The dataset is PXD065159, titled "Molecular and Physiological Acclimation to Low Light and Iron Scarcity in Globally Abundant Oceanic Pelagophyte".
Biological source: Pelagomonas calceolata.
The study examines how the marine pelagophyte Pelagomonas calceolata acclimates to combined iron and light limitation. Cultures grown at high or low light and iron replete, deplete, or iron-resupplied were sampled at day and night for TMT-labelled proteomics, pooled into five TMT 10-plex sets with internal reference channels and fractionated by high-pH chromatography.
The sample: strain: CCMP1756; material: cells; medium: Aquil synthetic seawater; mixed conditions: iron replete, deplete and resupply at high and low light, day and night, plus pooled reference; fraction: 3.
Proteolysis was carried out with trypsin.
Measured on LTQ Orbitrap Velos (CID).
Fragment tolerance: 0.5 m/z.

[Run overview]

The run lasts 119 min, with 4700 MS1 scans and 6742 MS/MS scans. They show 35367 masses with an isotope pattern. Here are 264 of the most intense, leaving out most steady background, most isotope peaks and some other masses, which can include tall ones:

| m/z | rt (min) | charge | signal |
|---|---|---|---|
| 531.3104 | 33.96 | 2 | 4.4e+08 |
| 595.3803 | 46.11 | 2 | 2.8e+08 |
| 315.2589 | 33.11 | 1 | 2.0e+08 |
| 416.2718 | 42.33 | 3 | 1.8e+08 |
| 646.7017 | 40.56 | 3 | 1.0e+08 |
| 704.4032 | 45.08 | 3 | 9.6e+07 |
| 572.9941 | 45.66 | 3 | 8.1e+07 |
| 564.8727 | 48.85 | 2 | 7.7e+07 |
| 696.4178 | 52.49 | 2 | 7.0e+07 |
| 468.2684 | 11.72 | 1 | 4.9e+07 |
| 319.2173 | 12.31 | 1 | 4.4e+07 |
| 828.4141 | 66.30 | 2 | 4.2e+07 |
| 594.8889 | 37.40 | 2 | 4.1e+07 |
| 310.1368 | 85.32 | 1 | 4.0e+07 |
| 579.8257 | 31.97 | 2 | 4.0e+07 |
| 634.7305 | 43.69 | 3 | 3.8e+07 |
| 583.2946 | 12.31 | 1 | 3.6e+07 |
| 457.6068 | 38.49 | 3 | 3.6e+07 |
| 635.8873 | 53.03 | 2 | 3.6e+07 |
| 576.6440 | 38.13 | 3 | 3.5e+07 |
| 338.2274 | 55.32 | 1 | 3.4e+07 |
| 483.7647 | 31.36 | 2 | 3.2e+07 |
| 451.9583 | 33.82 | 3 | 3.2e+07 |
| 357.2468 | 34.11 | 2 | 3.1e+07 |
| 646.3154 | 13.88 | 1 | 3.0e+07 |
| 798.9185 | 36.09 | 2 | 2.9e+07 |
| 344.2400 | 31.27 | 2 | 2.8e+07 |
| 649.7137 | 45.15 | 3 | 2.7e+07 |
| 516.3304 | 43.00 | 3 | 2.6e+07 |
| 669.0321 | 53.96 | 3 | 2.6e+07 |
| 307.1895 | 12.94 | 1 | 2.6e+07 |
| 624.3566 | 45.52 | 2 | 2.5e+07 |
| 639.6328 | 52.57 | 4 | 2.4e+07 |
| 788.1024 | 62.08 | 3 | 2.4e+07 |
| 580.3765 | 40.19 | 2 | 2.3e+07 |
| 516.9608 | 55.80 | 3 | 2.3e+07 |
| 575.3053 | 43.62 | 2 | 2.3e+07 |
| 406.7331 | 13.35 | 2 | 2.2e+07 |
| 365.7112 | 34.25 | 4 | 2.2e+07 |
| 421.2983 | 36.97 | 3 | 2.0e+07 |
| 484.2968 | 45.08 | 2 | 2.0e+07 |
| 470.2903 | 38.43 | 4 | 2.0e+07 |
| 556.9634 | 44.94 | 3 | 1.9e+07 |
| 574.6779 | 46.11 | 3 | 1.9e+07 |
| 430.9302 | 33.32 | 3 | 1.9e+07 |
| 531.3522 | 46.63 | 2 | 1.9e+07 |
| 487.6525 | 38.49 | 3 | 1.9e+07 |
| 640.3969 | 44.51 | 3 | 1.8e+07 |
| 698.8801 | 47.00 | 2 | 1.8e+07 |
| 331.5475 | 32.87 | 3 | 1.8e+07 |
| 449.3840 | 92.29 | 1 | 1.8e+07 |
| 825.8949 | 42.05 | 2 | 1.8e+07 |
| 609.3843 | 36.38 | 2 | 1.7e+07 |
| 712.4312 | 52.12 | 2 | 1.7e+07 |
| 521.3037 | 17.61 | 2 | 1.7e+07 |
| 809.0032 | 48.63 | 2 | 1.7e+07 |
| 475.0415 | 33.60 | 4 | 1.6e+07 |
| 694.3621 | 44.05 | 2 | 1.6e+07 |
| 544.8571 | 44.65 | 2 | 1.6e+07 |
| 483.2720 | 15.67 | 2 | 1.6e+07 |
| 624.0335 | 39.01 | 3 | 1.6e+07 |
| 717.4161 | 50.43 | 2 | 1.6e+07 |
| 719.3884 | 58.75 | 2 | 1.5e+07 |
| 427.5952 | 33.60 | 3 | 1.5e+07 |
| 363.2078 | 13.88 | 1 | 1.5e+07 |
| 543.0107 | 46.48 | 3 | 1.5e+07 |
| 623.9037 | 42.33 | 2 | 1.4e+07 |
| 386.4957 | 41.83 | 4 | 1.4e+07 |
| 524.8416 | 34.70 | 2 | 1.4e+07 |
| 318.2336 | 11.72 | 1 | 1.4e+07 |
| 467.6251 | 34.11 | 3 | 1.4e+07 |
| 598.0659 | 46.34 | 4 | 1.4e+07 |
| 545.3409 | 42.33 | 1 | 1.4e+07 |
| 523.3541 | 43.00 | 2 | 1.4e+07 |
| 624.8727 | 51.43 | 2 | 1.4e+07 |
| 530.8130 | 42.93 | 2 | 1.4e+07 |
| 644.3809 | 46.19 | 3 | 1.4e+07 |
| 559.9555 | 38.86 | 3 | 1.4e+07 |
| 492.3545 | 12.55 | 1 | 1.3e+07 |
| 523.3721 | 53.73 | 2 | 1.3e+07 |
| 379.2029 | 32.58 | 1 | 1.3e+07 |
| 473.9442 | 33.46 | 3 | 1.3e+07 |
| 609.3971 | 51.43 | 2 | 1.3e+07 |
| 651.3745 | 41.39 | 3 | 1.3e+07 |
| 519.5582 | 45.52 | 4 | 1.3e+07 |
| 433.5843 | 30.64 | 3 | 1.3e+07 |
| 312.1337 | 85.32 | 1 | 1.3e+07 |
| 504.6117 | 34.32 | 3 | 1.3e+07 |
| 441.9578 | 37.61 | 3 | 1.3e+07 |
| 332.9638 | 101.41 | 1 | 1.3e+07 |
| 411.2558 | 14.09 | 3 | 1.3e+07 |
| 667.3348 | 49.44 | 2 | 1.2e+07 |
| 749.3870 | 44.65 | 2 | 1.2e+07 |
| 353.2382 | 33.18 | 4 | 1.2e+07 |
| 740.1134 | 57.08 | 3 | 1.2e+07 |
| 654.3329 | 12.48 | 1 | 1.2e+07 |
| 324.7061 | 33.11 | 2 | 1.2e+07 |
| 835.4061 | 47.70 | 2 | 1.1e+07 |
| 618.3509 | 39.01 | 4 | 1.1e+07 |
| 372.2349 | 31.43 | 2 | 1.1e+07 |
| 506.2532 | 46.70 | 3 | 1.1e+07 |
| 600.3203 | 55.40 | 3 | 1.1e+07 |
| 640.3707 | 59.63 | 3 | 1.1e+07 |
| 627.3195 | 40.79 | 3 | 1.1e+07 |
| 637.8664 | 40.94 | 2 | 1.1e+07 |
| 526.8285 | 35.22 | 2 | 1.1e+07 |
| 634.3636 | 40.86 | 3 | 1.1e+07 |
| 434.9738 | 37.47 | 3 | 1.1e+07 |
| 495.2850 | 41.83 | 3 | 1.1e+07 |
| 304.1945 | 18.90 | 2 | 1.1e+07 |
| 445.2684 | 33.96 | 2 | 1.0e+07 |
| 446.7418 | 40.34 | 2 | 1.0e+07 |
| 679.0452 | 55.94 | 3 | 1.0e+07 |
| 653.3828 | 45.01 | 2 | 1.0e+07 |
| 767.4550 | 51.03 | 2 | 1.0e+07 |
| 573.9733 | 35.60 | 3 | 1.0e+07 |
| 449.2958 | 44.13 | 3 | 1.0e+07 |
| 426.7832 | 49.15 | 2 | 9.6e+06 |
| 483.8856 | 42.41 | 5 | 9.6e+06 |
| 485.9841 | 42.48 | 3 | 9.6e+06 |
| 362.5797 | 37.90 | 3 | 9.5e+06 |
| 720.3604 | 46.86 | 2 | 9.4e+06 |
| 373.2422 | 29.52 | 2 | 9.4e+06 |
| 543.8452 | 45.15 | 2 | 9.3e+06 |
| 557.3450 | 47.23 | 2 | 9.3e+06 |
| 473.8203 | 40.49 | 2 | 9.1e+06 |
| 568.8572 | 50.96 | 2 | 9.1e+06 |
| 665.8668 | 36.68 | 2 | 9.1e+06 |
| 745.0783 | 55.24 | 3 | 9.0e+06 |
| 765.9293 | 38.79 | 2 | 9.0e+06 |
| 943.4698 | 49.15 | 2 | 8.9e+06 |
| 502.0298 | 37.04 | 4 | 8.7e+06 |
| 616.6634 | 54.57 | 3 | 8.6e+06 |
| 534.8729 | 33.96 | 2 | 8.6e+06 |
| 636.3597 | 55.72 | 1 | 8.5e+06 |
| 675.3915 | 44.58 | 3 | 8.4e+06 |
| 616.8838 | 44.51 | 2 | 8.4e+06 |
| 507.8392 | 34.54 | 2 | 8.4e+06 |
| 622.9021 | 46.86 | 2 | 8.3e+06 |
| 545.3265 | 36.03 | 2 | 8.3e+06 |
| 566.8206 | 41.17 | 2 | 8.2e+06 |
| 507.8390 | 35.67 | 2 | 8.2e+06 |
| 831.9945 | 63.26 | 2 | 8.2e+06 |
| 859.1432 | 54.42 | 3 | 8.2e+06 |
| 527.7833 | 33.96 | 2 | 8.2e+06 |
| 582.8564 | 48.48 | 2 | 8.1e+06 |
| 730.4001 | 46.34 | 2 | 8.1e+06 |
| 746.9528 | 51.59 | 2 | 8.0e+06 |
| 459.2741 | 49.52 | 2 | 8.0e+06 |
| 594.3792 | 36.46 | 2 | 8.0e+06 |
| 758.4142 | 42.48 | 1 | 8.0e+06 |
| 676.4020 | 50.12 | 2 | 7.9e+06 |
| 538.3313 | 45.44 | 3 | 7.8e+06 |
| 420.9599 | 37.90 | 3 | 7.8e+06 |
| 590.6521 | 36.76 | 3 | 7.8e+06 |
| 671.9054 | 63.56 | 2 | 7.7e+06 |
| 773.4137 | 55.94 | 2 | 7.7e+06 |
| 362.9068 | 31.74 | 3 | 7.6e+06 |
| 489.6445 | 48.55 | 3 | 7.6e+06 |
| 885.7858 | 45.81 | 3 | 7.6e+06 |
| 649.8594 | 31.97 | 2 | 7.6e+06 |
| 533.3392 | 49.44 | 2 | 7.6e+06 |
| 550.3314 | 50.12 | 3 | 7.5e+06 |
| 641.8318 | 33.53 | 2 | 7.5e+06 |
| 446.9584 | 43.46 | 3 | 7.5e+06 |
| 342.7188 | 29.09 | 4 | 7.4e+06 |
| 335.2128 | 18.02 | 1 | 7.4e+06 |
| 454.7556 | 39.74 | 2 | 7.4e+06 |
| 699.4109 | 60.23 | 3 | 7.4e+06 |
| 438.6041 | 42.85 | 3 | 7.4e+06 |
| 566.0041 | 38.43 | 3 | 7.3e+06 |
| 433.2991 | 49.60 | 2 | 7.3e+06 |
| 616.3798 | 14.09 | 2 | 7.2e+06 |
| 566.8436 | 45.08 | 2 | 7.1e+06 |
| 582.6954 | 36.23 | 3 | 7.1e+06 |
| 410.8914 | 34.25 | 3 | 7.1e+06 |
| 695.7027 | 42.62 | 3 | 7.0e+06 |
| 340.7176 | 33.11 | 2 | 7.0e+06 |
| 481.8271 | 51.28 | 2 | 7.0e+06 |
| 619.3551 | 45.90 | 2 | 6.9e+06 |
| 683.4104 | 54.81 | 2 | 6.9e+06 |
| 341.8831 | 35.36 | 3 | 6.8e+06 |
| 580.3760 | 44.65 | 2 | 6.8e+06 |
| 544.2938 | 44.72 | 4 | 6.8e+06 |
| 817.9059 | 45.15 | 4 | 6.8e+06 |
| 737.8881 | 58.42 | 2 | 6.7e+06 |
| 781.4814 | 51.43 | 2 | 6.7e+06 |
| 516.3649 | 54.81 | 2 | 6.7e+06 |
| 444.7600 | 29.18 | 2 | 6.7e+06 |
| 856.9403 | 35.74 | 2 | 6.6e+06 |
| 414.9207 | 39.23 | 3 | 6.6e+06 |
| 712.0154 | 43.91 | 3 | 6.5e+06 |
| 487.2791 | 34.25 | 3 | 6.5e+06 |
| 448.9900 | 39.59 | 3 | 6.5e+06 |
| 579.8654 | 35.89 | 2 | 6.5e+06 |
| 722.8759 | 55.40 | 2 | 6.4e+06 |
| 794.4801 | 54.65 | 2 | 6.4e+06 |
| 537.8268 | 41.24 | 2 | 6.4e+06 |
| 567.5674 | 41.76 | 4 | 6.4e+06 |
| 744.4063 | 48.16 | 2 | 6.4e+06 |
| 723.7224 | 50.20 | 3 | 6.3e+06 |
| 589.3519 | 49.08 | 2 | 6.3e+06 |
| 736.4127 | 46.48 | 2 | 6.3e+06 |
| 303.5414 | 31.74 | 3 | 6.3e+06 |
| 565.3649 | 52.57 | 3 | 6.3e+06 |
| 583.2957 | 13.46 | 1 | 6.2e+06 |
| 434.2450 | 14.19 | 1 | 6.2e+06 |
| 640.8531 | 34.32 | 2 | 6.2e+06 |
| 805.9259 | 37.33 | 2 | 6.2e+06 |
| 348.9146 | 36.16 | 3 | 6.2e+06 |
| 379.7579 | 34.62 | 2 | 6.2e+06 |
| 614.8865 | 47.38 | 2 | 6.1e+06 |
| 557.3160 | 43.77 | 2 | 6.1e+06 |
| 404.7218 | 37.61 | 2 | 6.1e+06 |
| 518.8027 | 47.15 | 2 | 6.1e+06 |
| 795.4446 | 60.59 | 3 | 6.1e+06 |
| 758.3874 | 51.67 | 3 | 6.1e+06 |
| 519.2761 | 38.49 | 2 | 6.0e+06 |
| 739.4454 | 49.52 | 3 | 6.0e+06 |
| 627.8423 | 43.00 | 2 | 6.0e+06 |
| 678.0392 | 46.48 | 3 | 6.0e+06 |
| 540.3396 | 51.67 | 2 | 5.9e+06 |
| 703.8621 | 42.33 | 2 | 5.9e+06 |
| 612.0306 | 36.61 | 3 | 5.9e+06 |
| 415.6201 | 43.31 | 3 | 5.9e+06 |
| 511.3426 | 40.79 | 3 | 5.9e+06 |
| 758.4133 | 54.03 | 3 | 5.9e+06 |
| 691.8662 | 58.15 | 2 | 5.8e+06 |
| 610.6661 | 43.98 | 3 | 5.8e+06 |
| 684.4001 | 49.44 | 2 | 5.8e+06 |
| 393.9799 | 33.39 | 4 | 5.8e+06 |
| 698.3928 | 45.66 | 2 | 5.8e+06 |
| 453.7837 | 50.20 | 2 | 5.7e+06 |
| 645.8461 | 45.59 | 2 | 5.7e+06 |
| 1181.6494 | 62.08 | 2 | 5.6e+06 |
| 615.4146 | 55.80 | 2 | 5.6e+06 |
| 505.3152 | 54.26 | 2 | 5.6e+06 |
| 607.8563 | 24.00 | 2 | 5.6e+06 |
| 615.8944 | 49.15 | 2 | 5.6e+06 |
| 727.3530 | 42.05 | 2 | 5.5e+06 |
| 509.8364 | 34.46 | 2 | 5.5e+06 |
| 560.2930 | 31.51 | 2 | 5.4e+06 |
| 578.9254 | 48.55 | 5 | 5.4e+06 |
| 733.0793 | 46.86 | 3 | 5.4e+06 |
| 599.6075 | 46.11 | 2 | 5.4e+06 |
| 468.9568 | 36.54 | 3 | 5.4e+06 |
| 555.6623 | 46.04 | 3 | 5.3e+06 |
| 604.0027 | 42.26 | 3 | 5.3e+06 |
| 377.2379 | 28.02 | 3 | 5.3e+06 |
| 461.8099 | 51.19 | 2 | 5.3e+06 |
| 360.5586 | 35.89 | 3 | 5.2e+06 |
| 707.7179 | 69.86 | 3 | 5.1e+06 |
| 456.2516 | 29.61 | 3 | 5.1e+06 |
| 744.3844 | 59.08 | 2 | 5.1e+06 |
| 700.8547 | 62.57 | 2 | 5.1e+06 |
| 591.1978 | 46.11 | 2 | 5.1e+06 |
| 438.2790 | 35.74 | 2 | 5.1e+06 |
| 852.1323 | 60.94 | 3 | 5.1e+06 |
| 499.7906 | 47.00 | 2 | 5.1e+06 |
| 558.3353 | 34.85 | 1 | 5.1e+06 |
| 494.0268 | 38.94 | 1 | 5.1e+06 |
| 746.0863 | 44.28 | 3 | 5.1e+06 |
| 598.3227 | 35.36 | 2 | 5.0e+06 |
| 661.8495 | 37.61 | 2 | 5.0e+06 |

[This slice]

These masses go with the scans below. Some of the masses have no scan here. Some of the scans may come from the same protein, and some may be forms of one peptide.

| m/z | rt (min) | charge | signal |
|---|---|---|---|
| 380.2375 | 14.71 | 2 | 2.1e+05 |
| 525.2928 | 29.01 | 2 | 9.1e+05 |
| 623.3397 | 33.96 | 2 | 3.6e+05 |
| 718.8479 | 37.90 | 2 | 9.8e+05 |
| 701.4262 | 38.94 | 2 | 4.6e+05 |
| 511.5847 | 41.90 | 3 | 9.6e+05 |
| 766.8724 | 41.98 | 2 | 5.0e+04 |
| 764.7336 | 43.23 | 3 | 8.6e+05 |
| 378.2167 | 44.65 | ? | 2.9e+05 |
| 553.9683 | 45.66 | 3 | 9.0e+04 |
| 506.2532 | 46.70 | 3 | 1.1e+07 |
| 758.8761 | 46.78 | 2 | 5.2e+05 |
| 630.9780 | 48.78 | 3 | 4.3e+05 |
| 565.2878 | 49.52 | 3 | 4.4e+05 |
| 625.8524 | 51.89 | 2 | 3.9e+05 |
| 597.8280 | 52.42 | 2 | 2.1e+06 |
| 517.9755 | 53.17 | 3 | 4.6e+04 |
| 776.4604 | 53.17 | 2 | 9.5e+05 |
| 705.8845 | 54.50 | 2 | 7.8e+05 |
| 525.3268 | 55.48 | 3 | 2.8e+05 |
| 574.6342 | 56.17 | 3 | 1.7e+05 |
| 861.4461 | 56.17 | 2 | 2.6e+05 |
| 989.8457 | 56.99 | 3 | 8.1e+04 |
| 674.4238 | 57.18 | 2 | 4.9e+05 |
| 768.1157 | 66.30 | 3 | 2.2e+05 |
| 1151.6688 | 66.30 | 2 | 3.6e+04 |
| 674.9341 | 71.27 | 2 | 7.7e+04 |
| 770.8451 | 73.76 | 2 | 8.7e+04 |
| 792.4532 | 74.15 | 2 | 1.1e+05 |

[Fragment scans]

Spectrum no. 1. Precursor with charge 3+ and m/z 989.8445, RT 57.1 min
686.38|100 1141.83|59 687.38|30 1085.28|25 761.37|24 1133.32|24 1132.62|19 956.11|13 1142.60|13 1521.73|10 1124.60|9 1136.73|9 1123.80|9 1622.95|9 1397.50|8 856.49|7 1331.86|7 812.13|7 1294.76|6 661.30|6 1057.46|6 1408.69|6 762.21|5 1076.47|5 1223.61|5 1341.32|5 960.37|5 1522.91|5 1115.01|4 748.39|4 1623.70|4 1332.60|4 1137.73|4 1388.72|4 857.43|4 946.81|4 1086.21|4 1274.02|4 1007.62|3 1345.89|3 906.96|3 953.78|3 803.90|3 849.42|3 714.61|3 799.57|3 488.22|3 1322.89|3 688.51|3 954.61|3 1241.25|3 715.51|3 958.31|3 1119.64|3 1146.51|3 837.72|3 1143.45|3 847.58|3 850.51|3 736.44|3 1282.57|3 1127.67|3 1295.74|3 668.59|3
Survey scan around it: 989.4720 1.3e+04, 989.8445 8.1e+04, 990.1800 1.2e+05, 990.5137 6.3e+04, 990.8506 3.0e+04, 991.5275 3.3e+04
Marked peaks: y4 = 488.22; b4 = 661.30; y6 = 686.38; y6 isotope = 687.38; b5 = 748.39; b13++ = 761.37; y7 = 799.57; b6 = 849.42; y8 = 856.49; y8 isotope = 857.43; b17++ = 956.11; b8 = 1007.62; b20++ = 1085.28; y11-NH3 = 1127.67; b21-H2O++ = 1132.62; b9 = 1136.73; b9 isotope = 1137.73; b21++ = 1141.83; b10 = 1223.61; b11 = 1294.76; b11 isotope = 1295.74; b12 = 1408.69; b13 = 1521.73; b13 isotope = 1522.91; b14 = 1622.95
Putative IDs:
1) (+229.16)-VFNASTGTESANLTSNSSNGLPTTVIR	near certain
Protein: Anaphase-promoting complex subunit 4 WD40 domain-containing protein (PCAL00307_LOCUS18731, A0A7S4A4J1)

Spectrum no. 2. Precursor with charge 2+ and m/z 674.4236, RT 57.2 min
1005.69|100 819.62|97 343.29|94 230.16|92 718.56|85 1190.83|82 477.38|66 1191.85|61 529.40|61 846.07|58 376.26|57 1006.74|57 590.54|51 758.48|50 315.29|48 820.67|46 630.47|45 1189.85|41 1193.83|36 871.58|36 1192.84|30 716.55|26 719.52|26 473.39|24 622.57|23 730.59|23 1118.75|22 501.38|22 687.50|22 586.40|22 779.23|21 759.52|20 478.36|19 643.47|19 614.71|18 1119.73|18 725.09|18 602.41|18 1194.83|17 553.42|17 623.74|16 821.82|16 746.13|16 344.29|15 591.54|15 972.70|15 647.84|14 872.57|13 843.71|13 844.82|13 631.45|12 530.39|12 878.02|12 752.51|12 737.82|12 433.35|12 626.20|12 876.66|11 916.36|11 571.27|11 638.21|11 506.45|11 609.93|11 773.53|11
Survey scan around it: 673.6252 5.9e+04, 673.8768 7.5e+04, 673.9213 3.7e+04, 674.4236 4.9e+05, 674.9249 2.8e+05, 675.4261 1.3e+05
Marked peaks: a1 = 315.29; b1 = 343.29; y1 = 376.26; y2 = 477.38; y2 isotope = 478.36; a2 = 501.38; b2 = 529.40; b2 isotope = 530.39; y3 = 590.54; y3 isotope = 591.54; a3 = 602.41; b3 = 630.47; b3 isotope = 631.45; y4-H2O = 643.47; b4 = 687.50; y5 = 718.56; y5 isotope = 719.52; b5 = 758.48; b5 isotope = 759.52; y6 = 819.62; y6 isotope = 820.67; b6 = 871.58; b6 isotope = 872.57; b7 = 972.70; y7 = 1005.69; y7 isotope = 1006.74
Putative IDs:
1) (+229.16)-LWTGAITK(+229.16)	near certain
Protein: ACT domain-containing protein (PCAL00307_LOCUS16441, A0A7S4A1U3)

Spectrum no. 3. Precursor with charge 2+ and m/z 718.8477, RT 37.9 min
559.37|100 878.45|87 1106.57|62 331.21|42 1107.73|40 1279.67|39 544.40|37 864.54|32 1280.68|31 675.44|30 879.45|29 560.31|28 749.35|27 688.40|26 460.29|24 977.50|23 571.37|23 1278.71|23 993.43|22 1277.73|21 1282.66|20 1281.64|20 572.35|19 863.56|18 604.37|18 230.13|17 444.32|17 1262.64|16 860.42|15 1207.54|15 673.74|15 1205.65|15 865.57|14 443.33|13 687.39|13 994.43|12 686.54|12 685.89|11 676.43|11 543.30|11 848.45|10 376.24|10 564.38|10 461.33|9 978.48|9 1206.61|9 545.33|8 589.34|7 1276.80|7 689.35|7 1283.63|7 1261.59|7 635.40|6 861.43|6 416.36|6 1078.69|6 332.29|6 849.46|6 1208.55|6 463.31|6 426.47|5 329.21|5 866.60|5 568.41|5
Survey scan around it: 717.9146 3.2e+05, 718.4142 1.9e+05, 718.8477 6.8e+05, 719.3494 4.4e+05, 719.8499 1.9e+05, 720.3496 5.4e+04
Marked peaks: y3 or b1 = 331.21; a2 = 416.36; b2-H2O = 426.47; y4-NH3 = 443.33; b2 = 444.32; y4 = 460.29; y4 isotope = 461.33; b3 = 559.37; b3 isotope = 560.31; y5 = 589.34; b4 = 688.40; b4 isotope = 689.35; y6 = 749.35; b5 = 848.45; b5 isotope = 849.46; y7-H2O = 860.42; y7 = 878.45; y7 isotope = 879.45; b6 = 977.50; b6 isotope = 978.48; y8 = 993.43; y8 isotope = 994.43; y9 or b7 = 1106.57; b8 = 1205.65; b8 isotope = 1206.61; b9 = 1262.64
Putative IDs:
1) (+229.16)-TIDEC(+57.02)EEVGR	near certain
Protein: peptidylprolyl isomerase (PECAL_5P28470, A0A8J2X2G1)

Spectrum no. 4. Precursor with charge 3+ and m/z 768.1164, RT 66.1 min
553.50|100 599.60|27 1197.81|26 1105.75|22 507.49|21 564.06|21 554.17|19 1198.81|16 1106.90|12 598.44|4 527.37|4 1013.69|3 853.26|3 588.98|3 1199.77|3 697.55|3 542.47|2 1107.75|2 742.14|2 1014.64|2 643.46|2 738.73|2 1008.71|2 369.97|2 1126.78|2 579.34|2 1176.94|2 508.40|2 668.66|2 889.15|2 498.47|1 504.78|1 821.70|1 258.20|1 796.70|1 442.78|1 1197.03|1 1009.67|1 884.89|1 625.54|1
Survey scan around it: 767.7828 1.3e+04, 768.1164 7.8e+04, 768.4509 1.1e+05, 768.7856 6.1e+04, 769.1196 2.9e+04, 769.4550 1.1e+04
Marked peaks: b7++ = 507.49; y5 = 527.37; b3 = 542.47; y11++ = 553.50; b8++ = 564.06; y12++ = 588.98; y6 = 598.44; b9++ = 599.60; b4 = 643.46; y7 = 697.55; b14++ = 853.26; y10 = 1008.71; y10 isotope = 1009.67; b7 = 1013.69; b7 isotope = 1014.64; y11 = 1105.75; y11 isotope = 1106.90; b8 = 1126.78; b9 = 1197.81; b9 isotope = 1198.81
Putative IDs:
1) (+229.16)-QLATLQELAPPDVVAPIAAR	near certain
Protein: ACT domain-containing protein (PCAL00307_LOCUS16441, A0A7S4A1U3)

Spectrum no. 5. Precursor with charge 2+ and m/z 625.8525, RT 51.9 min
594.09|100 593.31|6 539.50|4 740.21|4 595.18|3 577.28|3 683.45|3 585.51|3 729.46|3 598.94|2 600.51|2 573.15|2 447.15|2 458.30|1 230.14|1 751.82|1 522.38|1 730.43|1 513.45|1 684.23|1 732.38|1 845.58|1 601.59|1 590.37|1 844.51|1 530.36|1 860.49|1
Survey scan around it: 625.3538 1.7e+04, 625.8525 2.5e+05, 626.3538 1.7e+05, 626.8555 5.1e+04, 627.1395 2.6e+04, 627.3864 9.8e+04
Marked peaks: b5 = 729.46; b5 isotope = 730.43
Putative IDs:
1) (+229.16)-LGLSELSM(+15.99)R	very likely
Protein: Arginine kinase (PECAL_5P20160, A0A8J2X1S0)

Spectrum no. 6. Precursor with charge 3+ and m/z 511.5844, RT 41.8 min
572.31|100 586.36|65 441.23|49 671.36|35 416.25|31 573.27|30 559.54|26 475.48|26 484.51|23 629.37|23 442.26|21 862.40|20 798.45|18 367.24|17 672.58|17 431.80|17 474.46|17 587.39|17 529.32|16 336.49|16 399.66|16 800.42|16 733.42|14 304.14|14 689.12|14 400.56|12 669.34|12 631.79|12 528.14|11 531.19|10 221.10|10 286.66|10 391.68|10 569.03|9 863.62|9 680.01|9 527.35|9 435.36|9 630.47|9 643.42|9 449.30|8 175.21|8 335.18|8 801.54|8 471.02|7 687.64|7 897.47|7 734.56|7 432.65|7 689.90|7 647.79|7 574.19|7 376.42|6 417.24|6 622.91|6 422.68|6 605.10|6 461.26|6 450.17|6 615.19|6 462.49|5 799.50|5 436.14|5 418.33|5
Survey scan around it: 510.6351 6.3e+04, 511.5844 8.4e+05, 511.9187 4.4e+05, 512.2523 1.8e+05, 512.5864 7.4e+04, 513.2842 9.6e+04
Marked peaks: y1 = 175.21; y3++ = 221.10; y4++ = 286.66; y2 = 304.14; y5++ = 336.49; b5++ = 367.24; b2 = 416.25; b2 isotope = 417.24; b6-H2O++ = 422.68; b6++ = 431.80; y3 = 441.23; y7++ = 474.46; b3 = 529.32; y9++ = 559.54; y4 = 572.31; y4 isotope = 573.27; b4 = 586.36; b4 isotope = 587.39; y5 = 671.36; b10++ = 680.01; b5 = 733.42; b5 isotope = 734.56; y6 = 800.42; y6 isotope = 801.54; b6 = 862.40
Putative IDs:
1) (+229.16)-ADLGM(+15.99)EVMHER	near certain
Protein: Photosystem II protein D1 (psbA, B5AID7)

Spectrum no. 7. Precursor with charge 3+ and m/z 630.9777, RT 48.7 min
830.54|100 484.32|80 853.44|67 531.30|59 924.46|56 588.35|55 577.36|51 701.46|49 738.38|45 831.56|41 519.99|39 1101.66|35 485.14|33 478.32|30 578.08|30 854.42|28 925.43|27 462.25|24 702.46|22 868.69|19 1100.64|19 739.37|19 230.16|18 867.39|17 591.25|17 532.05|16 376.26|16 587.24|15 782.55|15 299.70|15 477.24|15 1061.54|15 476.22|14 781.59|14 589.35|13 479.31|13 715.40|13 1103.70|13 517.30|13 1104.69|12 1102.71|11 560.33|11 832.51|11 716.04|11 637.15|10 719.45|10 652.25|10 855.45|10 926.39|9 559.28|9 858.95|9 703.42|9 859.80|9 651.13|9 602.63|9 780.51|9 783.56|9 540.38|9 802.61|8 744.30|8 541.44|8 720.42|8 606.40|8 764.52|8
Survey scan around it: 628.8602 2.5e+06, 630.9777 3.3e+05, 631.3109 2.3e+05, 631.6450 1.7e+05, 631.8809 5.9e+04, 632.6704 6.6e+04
Marked peaks: y4 = 462.25; b7++ = 484.32; b3 = 517.30; b8++ = 519.99; y9++ = 531.30; a4 = 560.33; b9++ = 577.36; b4 = 588.35; b4 isotope = 589.35; y5 = 591.25; b10++ = 651.13; y11++ = 652.25; b5 = 701.46; b5 isotope = 702.46; b11++ = 715.40; y6 = 738.38; y6 isotope = 739.37; b6 = 830.54; b6 isotope = 831.56; y7 = 853.44; y7 isotope = 854.42; b14++ = 858.95; y8 = 924.46; y8 isotope = 925.43; y9 = 1061.54
Putative IDs:
1) (+229.16)-GVMAIEHADFEGTER	near certain
Protein: CCT-beta (PECAL_2P28440, A0A8J2SFG9)

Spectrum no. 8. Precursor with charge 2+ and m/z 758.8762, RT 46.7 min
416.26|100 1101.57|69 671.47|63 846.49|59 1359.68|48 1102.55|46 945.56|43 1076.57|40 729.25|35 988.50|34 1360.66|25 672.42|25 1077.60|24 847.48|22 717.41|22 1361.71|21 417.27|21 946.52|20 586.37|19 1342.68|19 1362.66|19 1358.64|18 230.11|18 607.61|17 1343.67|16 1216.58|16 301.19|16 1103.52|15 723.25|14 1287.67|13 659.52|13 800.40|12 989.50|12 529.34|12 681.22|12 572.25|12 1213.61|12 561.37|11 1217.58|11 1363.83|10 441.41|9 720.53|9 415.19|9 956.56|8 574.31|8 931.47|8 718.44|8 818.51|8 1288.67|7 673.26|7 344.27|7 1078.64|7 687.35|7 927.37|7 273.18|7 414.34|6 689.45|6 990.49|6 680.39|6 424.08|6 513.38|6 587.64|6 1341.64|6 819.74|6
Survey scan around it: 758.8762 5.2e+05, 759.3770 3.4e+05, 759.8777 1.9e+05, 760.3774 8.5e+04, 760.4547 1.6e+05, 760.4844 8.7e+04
Compared with scan 6, this peptide measures about 15.99 Da lighter. The peaks in common include scan 6's b2, b3, b4, y3, y4, y5 and y6. Shifted by that mass: that scan's b5 to 717.41, b6 to 846.49.
Marked peaks: a1 = 273.18; b1 = 301.19; b2 = 416.26; b2 isotope = 417.27; y3 = 441.41; b3 = 529.34; y4 = 572.25; b4 = 586.37; y5 = 671.47; y5 isotope = 672.42; a5 = 689.45; b5 = 717.41; b5 isotope = 718.44; y6 = 800.40; a6 = 818.51; b6 = 846.49; b6 isotope = 847.48; y7 = 931.47; b7 = 945.56; b7 isotope = 946.52; y8 = 988.50; y8 isotope = 989.50; b8 = 1076.57; b8 isotope = 1077.60; y9 = 1101.57; y9 isotope = 1102.55; b9 = 1213.61; y10 = 1216.58; y10 isotope = 1217.58; b10 = 1342.68; b10 isotope = 1343.67
Putative IDs:
1) (+229.16)-ADLGMEVMHER	near certain
Protein: Photosystem II protein D1 (psbA, B5AID7)

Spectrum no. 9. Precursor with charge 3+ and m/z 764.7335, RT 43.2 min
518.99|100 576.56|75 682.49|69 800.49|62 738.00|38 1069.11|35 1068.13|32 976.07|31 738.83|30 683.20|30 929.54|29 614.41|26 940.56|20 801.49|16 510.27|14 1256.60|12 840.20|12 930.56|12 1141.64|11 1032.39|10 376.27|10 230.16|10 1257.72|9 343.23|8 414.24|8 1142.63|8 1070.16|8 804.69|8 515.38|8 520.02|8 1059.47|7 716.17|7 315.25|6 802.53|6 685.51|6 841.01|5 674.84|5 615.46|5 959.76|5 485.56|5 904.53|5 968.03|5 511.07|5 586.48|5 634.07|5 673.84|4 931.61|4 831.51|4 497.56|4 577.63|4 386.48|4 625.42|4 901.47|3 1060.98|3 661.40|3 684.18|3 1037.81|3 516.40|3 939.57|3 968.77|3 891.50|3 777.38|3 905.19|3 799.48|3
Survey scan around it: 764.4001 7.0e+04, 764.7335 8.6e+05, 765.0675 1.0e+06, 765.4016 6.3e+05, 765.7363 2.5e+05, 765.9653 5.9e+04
Marked peaks: a1 = 315.25; b1 = 343.23; y1 = 376.27; b2 = 414.24; y2-NH3 = 515.38; y2-NH3 isotope = 516.40; y6++ = 518.99; y7++ = 576.56; b4 = 614.41; b4 isotope = 615.46; y8++ = 634.07; y9++ = 682.49; b5 = 685.51; y10-H2O++ = 738.00; b6 = 800.49; b6 isotope = 801.49; y12++ = 840.20; y5-NH3 = 891.50; a7 = 901.47; y13++ = 904.53; b7 = 929.54; b7 isotope = 930.56; b9 = 1141.64; b9 isotope = 1142.63; b10 = 1256.60; b10 isotope = 1257.72
Putative IDs:
1) (+229.16)-LAAEADEPDDQNYVRK(+229.16)	near certain
Protein: magnesium chelatase (PCAL00307_LOCUS4578, A0A7S3ZNS4)

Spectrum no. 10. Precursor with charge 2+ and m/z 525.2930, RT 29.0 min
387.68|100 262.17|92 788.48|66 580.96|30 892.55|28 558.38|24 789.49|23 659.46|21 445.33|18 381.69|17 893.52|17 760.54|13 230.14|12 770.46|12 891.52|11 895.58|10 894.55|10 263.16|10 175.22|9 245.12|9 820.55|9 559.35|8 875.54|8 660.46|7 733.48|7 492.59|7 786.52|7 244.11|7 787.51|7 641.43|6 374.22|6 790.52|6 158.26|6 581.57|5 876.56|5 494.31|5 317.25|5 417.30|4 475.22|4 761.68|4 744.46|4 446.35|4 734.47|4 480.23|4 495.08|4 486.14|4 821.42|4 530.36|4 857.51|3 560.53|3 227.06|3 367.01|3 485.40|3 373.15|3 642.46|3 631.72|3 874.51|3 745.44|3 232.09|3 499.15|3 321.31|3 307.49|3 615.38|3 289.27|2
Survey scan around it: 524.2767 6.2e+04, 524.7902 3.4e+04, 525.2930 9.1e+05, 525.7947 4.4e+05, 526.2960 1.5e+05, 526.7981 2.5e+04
Marked peaks: y1 = 175.22; y2-H2O = 244.11; y2-NH3 = 245.12; y2 = 262.17; a1 = 289.27; b1 = 317.25; y3-H2O = 373.15; a3 = 417.30; b3 = 445.33; b3 isotope = 446.35; a4 = 530.36; b4 = 558.38; b4 isotope = 559.35; b5-H2O = 641.43; b5-H2O isotope = 642.46; b5 = 659.46; b5 isotope = 660.46; y7 = 733.48; y7 isotope = 734.47; a6 = 760.54; b6-H2O = 770.46; b6 = 788.48; b6 isotope = 789.49; b7-H2O = 857.51; b7 = 875.54; b7 isotope = 876.56
Putative IDs:
1) (+229.16)-SGALTESR	near certain
Protein: ACT domain-containing protein (PCAL00307_LOCUS16441, A0A7S4A1U3)

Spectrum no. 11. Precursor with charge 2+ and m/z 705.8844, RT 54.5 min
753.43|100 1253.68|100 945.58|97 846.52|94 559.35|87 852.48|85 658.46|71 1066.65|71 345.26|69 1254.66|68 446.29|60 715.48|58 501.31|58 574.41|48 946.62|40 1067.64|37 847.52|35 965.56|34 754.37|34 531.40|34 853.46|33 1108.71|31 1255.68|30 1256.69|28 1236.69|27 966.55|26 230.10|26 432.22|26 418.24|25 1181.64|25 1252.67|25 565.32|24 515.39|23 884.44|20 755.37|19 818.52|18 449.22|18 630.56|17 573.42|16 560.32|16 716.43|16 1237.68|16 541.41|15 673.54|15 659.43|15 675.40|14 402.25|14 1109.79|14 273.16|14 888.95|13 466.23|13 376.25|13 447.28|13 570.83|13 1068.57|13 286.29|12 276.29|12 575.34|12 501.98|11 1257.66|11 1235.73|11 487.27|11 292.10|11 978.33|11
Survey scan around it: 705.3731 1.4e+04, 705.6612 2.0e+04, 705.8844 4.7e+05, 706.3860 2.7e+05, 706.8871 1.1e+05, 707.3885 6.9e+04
Marked peaks: y2-NH3 = 286.29; b1 = 345.26; a2 = 418.24; b2 = 446.29; b2 isotope = 447.28; y3-NH3 = 449.22; y3 = 466.23; a3 = 531.40; b3-H2O = 541.41; b3 = 559.35; b3 isotope = 560.32; y4 = 565.32; b4 = 658.46; b4 isotope = 659.43; b5 = 715.48; b5 isotope = 716.43; y6 = 753.43; y6 isotope = 754.37; a6 = 818.52; b6 = 846.52; b6 isotope = 847.52; y7 = 852.48; y7 isotope = 853.46; b7 = 945.58; b7 isotope = 946.62; y8 = 965.56; y8 isotope = 966.55; y9 = 1066.65; y9 isotope = 1067.64; b8 = 1108.71; b8 isotope = 1109.79; b9 = 1236.69; b9 isotope = 1237.68
Putative IDs:
1) (+229.16)-DTIVGMVYQR	near certain
Protein: magnesium chelatase (PCAL00307_LOCUS4578, A0A7S3ZNS4)

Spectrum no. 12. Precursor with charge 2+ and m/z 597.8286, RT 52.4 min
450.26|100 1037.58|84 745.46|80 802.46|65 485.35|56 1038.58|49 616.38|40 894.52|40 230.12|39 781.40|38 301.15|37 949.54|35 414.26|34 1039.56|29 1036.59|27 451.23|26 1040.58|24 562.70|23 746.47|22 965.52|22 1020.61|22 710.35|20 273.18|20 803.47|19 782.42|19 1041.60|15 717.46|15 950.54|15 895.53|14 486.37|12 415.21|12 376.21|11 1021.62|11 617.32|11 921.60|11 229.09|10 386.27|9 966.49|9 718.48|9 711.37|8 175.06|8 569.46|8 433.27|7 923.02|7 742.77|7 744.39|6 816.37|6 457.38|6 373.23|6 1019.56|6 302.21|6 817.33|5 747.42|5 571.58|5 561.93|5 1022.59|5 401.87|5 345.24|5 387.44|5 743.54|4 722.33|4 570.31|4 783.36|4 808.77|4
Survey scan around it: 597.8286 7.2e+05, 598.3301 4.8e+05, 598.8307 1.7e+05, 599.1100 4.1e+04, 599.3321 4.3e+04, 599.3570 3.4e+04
Marked peaks: y1 = 175.06; y2-NH3 = 229.09; a1 = 273.18; b1 = 301.15; y3-NH3 = 376.21; a2 = 386.27; b2 = 414.26; b2 isotope = 415.21; y4-NH3 = 433.27; y4 = 450.26; y4 isotope = 451.23; a3 = 457.38; b3 = 485.35; b3 isotope = 486.37; b4 = 616.38; b4 isotope = 617.32; y6 = 710.35; y6 isotope = 711.37; a5 = 717.46; b5 = 745.46; b5 isotope = 746.47; y7 = 781.40; y7 isotope = 782.42; b6 = 802.46; b6 isotope = 803.47; y8 = 894.52; y8 isotope = 895.53; b7 = 949.54; b7 isotope = 950.54; b8 = 1020.61; b8 isotope = 1021.62
Putative IDs:
1) (+229.16)-ALAMEGFAR	near certain
Protein: CCT-beta (PECAL_2P28440, A0A8J2SFG9)

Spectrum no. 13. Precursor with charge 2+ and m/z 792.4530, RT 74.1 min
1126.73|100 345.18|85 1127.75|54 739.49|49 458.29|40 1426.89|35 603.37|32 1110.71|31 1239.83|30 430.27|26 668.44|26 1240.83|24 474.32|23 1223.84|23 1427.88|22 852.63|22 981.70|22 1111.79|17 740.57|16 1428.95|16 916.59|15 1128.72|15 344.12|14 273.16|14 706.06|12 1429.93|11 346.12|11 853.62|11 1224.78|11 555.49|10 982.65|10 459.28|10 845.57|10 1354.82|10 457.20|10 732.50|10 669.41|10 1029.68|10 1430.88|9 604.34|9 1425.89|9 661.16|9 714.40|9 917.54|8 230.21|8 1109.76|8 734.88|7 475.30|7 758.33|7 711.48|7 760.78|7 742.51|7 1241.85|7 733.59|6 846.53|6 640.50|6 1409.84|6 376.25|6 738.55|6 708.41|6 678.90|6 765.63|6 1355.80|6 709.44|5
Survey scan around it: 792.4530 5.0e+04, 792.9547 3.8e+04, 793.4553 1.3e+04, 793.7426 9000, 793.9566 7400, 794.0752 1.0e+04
Marked peaks: b1 = 345.18; a2 = 430.27; b2 = 458.29; b2 isotope = 459.28; y3 = 474.32; y3 isotope = 475.30; b3 = 555.49; y4 = 603.37; y4 isotope = 604.34; a4 = 640.50; b4 = 668.44; b4 isotope = 669.41; a5 = 711.48; y5-H2O = 714.40; y5 = 732.50; b5 = 739.49; b5 isotope = 740.57; y6 = 845.57; y6 isotope = 846.53; b6 = 852.63; b6 isotope = 853.62; y7 = 916.59; y7 isotope = 917.54; b7 = 981.70; b7 isotope = 982.65; y8 = 1029.68; y9-NH3 = 1109.76; b8 = 1110.71; b8 isotope = 1111.79; y9 = 1126.73; y9 isotope = 1127.75; b9 = 1223.84; b9 isotope = 1224.78; y10 = 1239.83; y10 isotope = 1240.83; b10 = 1409.84
Putative IDs:
1) (+229.16)-DLPLALEELWR	near certain
Protein: Knr4/Smi1-like domain-containing protein (PECAL_6P02900, A0A8J2WS66)

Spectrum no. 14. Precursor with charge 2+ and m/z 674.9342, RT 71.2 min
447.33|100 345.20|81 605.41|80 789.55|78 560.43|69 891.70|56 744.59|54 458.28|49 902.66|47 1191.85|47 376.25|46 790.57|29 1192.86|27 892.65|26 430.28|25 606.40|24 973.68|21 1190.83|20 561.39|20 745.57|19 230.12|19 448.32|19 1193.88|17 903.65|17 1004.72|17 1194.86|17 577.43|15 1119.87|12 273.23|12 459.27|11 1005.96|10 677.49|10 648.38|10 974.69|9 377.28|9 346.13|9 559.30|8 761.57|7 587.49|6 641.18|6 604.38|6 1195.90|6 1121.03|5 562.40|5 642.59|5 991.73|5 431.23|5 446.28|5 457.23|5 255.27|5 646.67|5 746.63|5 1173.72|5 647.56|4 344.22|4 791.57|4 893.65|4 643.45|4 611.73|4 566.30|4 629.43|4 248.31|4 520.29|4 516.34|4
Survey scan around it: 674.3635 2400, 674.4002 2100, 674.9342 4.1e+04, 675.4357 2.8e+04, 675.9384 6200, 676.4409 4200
Marked peaks: b1 = 345.20; y1 = 376.25; y1 isotope = 377.28; a2 or y2-NH3 = 430.28; y6++ = 446.28; y2 = 447.33; y2 isotope = 448.32; b2 = 458.28; b2 isotope = 459.27; y3 = 560.43; y3 isotope = 561.39; a3 = 577.43; b3-H2O = 587.49; b3 = 605.41; b3 isotope = 606.40; y5 = 744.59; y5 isotope = 745.57; a5 = 761.57; b5 = 789.55; b5 isotope = 790.57; y6 = 891.70; y6 isotope = 892.65; b6 = 902.66; b6 isotope = 903.65; b7 = 973.68; b7 isotope = 974.69; y7 = 1004.72
Putative IDs:
1) (+229.16)-DIFALIAK(+229.16)	near certain
Protein: EF-hand domain-containing protein (PCAL00307_LOCUS5702, A0A7S3ZQ15)

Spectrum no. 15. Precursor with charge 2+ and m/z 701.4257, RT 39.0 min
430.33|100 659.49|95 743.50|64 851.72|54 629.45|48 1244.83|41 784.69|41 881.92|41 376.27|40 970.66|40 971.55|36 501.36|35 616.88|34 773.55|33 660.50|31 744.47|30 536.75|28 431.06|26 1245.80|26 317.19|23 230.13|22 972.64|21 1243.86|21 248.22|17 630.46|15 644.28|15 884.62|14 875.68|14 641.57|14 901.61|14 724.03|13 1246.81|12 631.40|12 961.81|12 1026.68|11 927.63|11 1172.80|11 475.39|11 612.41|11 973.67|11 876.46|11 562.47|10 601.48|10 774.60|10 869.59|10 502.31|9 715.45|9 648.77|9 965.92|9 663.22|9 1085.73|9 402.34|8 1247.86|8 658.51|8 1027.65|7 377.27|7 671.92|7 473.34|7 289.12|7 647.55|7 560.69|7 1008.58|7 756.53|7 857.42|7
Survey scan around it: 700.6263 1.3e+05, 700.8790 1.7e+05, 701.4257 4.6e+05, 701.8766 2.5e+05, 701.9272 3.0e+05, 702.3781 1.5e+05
Marked peaks: a1 = 289.12; b1 = 317.19; y1 = 376.27; y1 isotope = 377.27; a2 = 402.34; b2 = 430.33; a3 = 473.34; y2 = 475.39; b3 = 501.36; b3 isotope = 502.31; y3 = 562.47; a4 = 601.48; b4-NH3 = 612.41; b4 = 629.45; b4 isotope = 630.46; y4 = 659.49; y4 isotope = 660.50; a5 = 715.45; b5 = 743.50; b5 isotope = 744.47; y5-NH3 = 756.53; y5 = 773.55; y5 isotope = 774.60; y6 = 901.61; b7 = 927.63; y7 = 972.64; y7 isotope = 973.67; b8-H2O = 1008.58; b8 = 1026.68; b8 isotope = 1027.65; y8 = 1085.73
Putative IDs:
1) (+229.16)-SLAQNPSVK(+229.16)	near certain
Protein: Mediator of DNA damage checkpoint protein 1 (PECAL_6P17960, A0A8J2T3I0)

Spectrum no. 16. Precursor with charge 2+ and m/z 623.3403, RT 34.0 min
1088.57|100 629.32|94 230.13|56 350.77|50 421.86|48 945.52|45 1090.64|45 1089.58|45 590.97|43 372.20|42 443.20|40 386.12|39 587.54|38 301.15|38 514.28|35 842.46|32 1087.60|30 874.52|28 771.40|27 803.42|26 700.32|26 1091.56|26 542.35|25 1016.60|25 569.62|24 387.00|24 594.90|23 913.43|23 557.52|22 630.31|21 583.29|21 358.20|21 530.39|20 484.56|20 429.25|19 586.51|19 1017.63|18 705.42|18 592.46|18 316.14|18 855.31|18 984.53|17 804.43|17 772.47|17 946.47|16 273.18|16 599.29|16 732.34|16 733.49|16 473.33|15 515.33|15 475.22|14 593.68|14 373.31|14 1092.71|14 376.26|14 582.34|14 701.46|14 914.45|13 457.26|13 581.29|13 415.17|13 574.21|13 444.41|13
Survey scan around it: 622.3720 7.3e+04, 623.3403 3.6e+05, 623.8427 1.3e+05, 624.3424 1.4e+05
Marked peaks: a1 = 273.18; b1 = 301.15; y3-NH3 = 316.14; b2 = 372.20; b2 isotope = 373.31; a3 = 415.17; b3 = 443.20; y5-H2O = 457.26; y11++ = 473.33; y5 = 475.22; b4 = 514.28; b4 isotope = 515.33; y7-H2O = 599.29; b5 = 629.32; b5 isotope = 630.31; b6 = 700.32; b6 isotope = 701.46; y8 = 732.34; b7 = 771.40; b7 isotope = 772.47; y9 = 803.42; y9 isotope = 804.43; b8 = 842.46; y10 = 874.52; b9 = 913.43; b9 isotope = 914.45; y11 = 945.52; y11 isotope = 946.47; b10 = 984.53
Putative IDs:
1) (+229.16)-AAAADAAAAASR	near certain
Protein: Uncharacterized protein (PCAL00307_LOCUS18851, A0A7S4ECF9)

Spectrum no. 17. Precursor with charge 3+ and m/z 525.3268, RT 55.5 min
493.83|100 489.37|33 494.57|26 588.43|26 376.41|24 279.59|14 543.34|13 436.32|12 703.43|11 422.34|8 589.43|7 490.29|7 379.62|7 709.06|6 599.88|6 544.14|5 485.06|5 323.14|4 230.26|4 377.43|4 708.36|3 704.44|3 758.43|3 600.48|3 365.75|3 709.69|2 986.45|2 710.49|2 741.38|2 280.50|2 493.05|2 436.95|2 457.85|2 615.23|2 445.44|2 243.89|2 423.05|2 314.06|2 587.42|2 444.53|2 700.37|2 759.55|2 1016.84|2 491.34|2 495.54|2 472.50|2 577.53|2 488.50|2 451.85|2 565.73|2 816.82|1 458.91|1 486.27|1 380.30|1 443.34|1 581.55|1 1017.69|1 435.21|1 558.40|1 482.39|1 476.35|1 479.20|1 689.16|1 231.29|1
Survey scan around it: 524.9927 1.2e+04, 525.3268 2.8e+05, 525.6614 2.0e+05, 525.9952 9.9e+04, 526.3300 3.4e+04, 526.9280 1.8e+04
Marked peaks: b3++ = 279.59; b4++ = 323.14; y1 = 376.41; y1 isotope = 377.43; b6++ = 436.32; y2 = 489.37; y2 isotope = 490.29; b7++ = 493.83; b8++ = 543.34; y3 = 588.43; y3 isotope = 589.43; b9++ = 599.88; y4 = 703.43; y4 isotope = 704.44; b5-NH3 = 741.38; b5 = 758.43; b5 isotope = 759.55; b7 = 986.45
Putative IDs:
1) (+229.16)-RGDSLLDVIK(+229.16)	near certain
Protein: Malic enzyme (PECAL_2P04230, A0A8J2WU77)

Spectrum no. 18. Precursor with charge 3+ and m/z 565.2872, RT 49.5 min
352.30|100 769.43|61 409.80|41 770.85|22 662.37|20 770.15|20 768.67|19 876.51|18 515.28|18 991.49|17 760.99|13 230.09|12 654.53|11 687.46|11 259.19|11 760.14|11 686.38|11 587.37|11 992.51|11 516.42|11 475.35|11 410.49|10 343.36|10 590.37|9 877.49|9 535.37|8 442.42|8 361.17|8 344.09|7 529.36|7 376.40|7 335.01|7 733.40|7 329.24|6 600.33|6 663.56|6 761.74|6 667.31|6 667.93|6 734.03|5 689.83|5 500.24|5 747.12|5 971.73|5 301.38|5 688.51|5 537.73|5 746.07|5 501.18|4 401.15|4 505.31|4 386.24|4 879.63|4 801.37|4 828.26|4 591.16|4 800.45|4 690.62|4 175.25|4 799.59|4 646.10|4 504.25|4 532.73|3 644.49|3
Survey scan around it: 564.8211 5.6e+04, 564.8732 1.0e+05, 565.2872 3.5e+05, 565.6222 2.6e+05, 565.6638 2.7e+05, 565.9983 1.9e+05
Marked peaks: y1 = 175.25; a1 or y3++ = 259.19; y5++ = 352.30; y2 = 361.17; b2 = 386.24; y6++ = 409.80; y3-NH3 = 500.24; b3 = 515.28; y9++ = 590.37; b4 = 662.37; b4 isotope = 663.56; b10++ = 667.31; y5-NH3 = 686.38; a5 = 733.40; y6-NH3 = 801.37; b6 = 876.51; b6 isotope = 877.49; b7 = 991.49; b7 isotope = 992.51
Putative IDs:
1) (+229.16)-GVEFVDDGERWR	near certain
Protein: Tudor domain-containing protein (PECAL_1P15580, A0A8J2WX81)

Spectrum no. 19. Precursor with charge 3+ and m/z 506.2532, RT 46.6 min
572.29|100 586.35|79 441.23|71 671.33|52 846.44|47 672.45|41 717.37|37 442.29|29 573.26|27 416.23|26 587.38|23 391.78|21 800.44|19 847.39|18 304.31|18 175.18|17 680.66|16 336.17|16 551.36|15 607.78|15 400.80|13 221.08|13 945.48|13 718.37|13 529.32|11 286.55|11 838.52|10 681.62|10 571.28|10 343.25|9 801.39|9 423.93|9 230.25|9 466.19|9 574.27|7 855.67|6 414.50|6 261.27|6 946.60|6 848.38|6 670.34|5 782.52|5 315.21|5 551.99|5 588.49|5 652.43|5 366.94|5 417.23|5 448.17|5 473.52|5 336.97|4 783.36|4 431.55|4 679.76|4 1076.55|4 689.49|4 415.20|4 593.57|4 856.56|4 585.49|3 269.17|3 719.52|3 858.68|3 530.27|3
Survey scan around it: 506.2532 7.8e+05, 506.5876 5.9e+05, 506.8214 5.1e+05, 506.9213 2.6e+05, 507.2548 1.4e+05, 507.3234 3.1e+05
Same neutral mass as scan 8, in a different charge state and at about the same time. Recurring here: that scan's b5, b6, b7, b8, y3, y4, y5 and y6.
Marked peaks: y1 = 175.18; y3++ = 221.08; y4++ = 286.55; y2 = 304.31; y5++ = 336.17; y6-H2O++ = 391.78; y6++ = 400.80; b2 = 416.23; b2 isotope = 417.23; b6++ = 423.93; y3 = 441.23; y3 isotope = 442.29; y7++ = 466.19; b3 = 529.32; b3 isotope = 530.27; y9++ = 551.36; y4 = 572.29; y4 isotope = 573.26; b4 = 586.35; b4 isotope = 587.38; b9++ = 607.78; y5 = 671.33; b5 = 717.37; b5 isotope = 718.37; y6 = 800.44; y6 isotope = 801.39; b6 = 846.44; b6 isotope = 847.39; b7 = 945.48; b7 isotope = 946.60; b8 = 1076.55
Putative IDs:
1) (+229.16)-ADLGMEVMHER	near certain
Protein: Photosystem II protein D1 (psbA, B5AID7)

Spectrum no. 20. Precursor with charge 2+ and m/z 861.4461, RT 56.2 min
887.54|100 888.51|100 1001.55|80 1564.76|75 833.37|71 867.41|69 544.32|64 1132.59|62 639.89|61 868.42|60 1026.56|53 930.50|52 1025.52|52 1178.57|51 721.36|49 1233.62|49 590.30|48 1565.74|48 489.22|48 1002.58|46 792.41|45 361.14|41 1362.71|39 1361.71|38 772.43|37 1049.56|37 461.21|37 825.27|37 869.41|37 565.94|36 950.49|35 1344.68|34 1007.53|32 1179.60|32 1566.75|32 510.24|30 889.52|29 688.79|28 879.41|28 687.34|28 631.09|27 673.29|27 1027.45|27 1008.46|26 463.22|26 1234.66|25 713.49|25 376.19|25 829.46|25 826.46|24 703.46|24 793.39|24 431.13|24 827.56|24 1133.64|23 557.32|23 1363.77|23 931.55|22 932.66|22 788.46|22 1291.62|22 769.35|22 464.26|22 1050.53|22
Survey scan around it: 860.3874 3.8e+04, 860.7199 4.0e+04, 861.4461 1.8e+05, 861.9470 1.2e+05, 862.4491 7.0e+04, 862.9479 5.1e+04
Marked peaks: b1 = 361.14; y4 = 431.13; a2 = 461.21; b2 = 489.22; y5 = 544.32; b3 = 590.30; y6 = 673.29; b4-H2O = 703.46; b4 = 721.36; y7 = 772.43; b5 = 792.41; b5 isotope = 793.39; b6 = 879.41; y9 = 930.50; y9 isotope = 931.55; b7 = 950.49; y10 = 1001.55; y10 isotope = 1002.58; b8 = 1049.56; b8 isotope = 1050.53; y11 = 1132.59; y11 isotope = 1133.64; b9 = 1178.57; b9 isotope = 1179.60; y12 = 1233.62; y12 isotope = 1234.66; b10 = 1291.62; b11-H2O or y13-NH3 = 1344.68; y13 = 1361.71; b11 = 1362.71; b11 isotope = 1363.77
Putative IDs:
1) (+229.16)-MQTMASAVEIAQGR	near certain
Protein: 6-phosphogluconate dehydrogenase NADP-binding domain-containing protein (PECAL_1P08050, A0A8J2SA39)

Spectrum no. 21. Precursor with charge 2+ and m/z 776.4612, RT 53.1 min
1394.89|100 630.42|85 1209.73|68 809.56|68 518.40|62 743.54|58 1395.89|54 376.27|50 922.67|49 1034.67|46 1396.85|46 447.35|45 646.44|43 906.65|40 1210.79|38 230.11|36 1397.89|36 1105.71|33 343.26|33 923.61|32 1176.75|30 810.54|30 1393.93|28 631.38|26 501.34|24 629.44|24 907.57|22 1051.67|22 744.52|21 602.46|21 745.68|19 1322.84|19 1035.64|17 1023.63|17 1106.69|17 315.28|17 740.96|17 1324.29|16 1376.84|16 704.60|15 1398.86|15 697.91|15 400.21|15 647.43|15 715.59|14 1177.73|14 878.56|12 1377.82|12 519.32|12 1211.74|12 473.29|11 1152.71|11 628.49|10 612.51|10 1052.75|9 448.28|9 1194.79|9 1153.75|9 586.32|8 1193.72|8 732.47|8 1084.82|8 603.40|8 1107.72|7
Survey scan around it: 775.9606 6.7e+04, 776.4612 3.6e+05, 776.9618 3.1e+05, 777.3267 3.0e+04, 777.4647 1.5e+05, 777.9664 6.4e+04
Marked peaks: a1 = 315.28; b1 = 343.26; y1 = 376.27; b2 = 400.21; y2 = 447.35; y2 isotope = 448.28; a3 = 473.29; b3 = 501.34; y3 = 518.40; y3 isotope = 519.32; a4 = 602.46; b4-H2O = 612.51; y4-H2O = 628.49; y4-NH3 = 629.44; b4 = 630.42; b4 isotope = 631.38; y4 = 646.44; y4 isotope = 647.43; b5 = 743.54; b5 isotope = 744.52; y5 = 809.56; y5 isotope = 810.54; a6 = 878.56; b6 = 906.65; b6 isotope = 907.57; y6 = 922.67; y6 isotope = 923.61; b7 = 1034.67; b7 isotope = 1035.64; y7 = 1051.67; y7 isotope = 1052.75; b8 = 1105.71; b8 isotope = 1106.69; y8 = 1152.71; y8 isotope = 1153.75; b9 = 1176.75; b9 isotope = 1177.73; y9 = 1209.73; y9 isotope = 1210.79
Putative IDs:
1) (+229.16)-IGTELYQAAK(+229.16)	near certain
Protein: magnesium chelatase (PCAL00307_LOCUS4578, A0A7S3ZNS4)

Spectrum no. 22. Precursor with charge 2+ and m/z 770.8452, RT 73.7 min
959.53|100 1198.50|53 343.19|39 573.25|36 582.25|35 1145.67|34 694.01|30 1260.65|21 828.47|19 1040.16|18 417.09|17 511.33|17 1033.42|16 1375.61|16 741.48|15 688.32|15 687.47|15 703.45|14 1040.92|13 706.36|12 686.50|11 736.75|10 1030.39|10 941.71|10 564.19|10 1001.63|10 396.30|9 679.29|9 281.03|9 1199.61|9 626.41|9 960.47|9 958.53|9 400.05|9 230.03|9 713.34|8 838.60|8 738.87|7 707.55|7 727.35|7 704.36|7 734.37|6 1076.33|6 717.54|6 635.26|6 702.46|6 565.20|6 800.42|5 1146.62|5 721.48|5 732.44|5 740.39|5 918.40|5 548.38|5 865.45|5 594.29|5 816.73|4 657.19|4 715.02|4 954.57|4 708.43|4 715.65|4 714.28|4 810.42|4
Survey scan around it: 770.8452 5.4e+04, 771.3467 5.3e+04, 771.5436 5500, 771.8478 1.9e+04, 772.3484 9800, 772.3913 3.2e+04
Marked peaks: y2 = 281.03; b1 = 343.19; y3 = 396.30; b3 = 511.33; y4-H2O = 564.19; y4 = 582.25; b4 = 626.41; y5 = 713.34; y5 isotope = 714.28; b5 = 741.48; b6-H2O = 810.42; b6 = 828.47; b7 = 959.53; b7 isotope = 960.47; y8 = 1030.39; b8 = 1145.67; b8 isotope = 1146.62; y10 = 1198.50; y10 isotope = 1199.61; b9 = 1260.65; b10 = 1375.61
Putative IDs:
1) (+229.16)-LPADDSMWDDF	near certain
Protein: Protein kinase domain-containing protein (PECAL_1P21740, A0A8J2WRF0)

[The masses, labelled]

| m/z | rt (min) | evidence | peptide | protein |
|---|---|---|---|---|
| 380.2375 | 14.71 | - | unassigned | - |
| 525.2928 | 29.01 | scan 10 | (+229.16)-SGALTESR | ACT domain-containing protein (A0A7S4A1U3) |
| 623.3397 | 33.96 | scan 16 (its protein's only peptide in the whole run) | (+229.16)-AAAADAAAAASR | Uncharacterized protein (A0A7S4ECF9) (rests on one peptide) |
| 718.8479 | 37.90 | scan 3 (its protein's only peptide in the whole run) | (+229.16)-TIDEC(+57.02)EEVGR | peptidylprolyl isomerase (A0A8J2X2G1) (rests on one peptide) |
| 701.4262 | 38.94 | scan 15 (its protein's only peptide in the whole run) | (+229.16)-SLAQNPSVK(+229.16) | Mediator of DNA damage checkpoint protein 1 (A0A8J2T3I0) (rests on one peptide) |
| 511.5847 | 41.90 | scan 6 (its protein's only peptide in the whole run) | (+229.16)-ADLGM(+15.99)EVMHER | psbA (rests on one peptide) |
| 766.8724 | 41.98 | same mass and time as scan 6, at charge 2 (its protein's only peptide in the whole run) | (+229.16)-ADLGM(+15.99)EVMHER | psbA (rests on one peptide) |
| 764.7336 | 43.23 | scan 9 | (+229.16)-LAAEADEPDDQNYVRK(+229.16) | magnesium chelatase (A0A7S3ZNS4) |
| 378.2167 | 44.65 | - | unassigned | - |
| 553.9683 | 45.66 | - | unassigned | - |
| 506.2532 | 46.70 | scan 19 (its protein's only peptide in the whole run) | (+229.16)-ADLGMEVMHER | psbA (rests on one peptide) |
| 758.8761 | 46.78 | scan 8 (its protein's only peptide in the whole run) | (+229.16)-ADLGMEVMHER | psbA (rests on one peptide) |
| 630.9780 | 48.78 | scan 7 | (+229.16)-GVMAIEHADFEGTER | CCT-beta (A0A8J2SFG9) |
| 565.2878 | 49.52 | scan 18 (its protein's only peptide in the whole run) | (+229.16)-GVEFVDDGERWR | Tudor domain-containing protein (A0A8J2WX81) (rests on one peptide) |
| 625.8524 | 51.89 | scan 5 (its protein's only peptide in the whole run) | (+229.16)-LGLSELSM(+15.99)R | Arginine kinase (A0A8J2X1S0) (rests on one peptide) |
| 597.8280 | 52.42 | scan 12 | (+229.16)-ALAMEGFAR | CCT-beta (A0A8J2SFG9) |
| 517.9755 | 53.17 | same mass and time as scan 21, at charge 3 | (+229.16)-IGTELYQAAK(+229.16) | magnesium chelatase (A0A7S3ZNS4) |
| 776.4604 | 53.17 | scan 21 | (+229.16)-IGTELYQAAK(+229.16) | magnesium chelatase (A0A7S3ZNS4) |
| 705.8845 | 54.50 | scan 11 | (+229.16)-DTIVGMVYQR | magnesium chelatase (A0A7S3ZNS4) |
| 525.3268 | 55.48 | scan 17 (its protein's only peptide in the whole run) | (+229.16)-RGDSLLDVIK(+229.16) | Malic enzyme (A0A8J2WU77) (rests on one peptide) |
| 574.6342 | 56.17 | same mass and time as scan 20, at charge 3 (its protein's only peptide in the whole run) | (+229.16)-MQTMASAVEIAQGR | 6-phosphogluconate dehydrogenase NADP-binding domain-containing protein (A0A8J2SA39) (rests on one peptide) |
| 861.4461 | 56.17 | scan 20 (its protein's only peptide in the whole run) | (+229.16)-MQTMASAVEIAQGR | 6-phosphogluconate dehydrogenase NADP-binding domain-containing protein (A0A8J2SA39) (rests on one peptide) |
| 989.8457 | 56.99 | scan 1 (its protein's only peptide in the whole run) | (+229.16)-VFNASTGTESANLTSNSSNGLPTTVIR | Anaphase-promoting complex subunit 4 WD40 domain-containing protein (A0A7S4A4J1) (rests on one peptide) |
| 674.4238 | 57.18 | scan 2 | (+229.16)-LWTGAITK(+229.16) | ACT domain-containing protein (A0A7S4A1U3) |
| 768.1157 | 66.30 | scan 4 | (+229.16)-QLATLQELAPPDVVAPIAAR | ACT domain-containing protein (A0A7S4A1U3) |
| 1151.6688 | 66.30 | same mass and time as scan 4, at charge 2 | (+229.16)-QLATLQELAPPDVVAPIAAR | ACT domain-containing protein (A0A7S4A1U3) |
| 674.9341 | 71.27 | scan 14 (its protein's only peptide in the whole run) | (+229.16)-DIFALIAK(+229.16) | EF-hand domain-containing protein (A0A7S3ZQ15) (rests on one peptide) |
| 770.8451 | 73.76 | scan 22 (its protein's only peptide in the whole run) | (+229.16)-LPADDSMWDDF | Protein kinase domain-containing protein (A0A8J2WRF0) (rests on one peptide) |
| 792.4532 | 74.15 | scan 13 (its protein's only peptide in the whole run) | (+229.16)-DLPLALEELWR | Knr4/Smi1-like domain-containing protein (A0A8J2WS66) (rests on one peptide) |

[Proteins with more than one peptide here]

- Scans 2, 4 and 10: 3 peptides of ACT domain-containing protein (PCAL00307_LOCUS16441, A0A7S4A1U3). These scans cover residues 128-147 and 376-391 of its 931 residues.
- Scans 7 and 12: 2 peptides of CCT-beta (PECAL_2P28440, A0A8J2SFG9). These scans cover residues 302-316 and 427-435 of its 525 residues.
- Scans 9, 11 and 21: 3 peptides of magnesium chelatase (PCAL00307_LOCUS4578, A0A7S3ZNS4). These scans cover residues 66-75, 812-821 and 1130-1145 of its 1402 residues.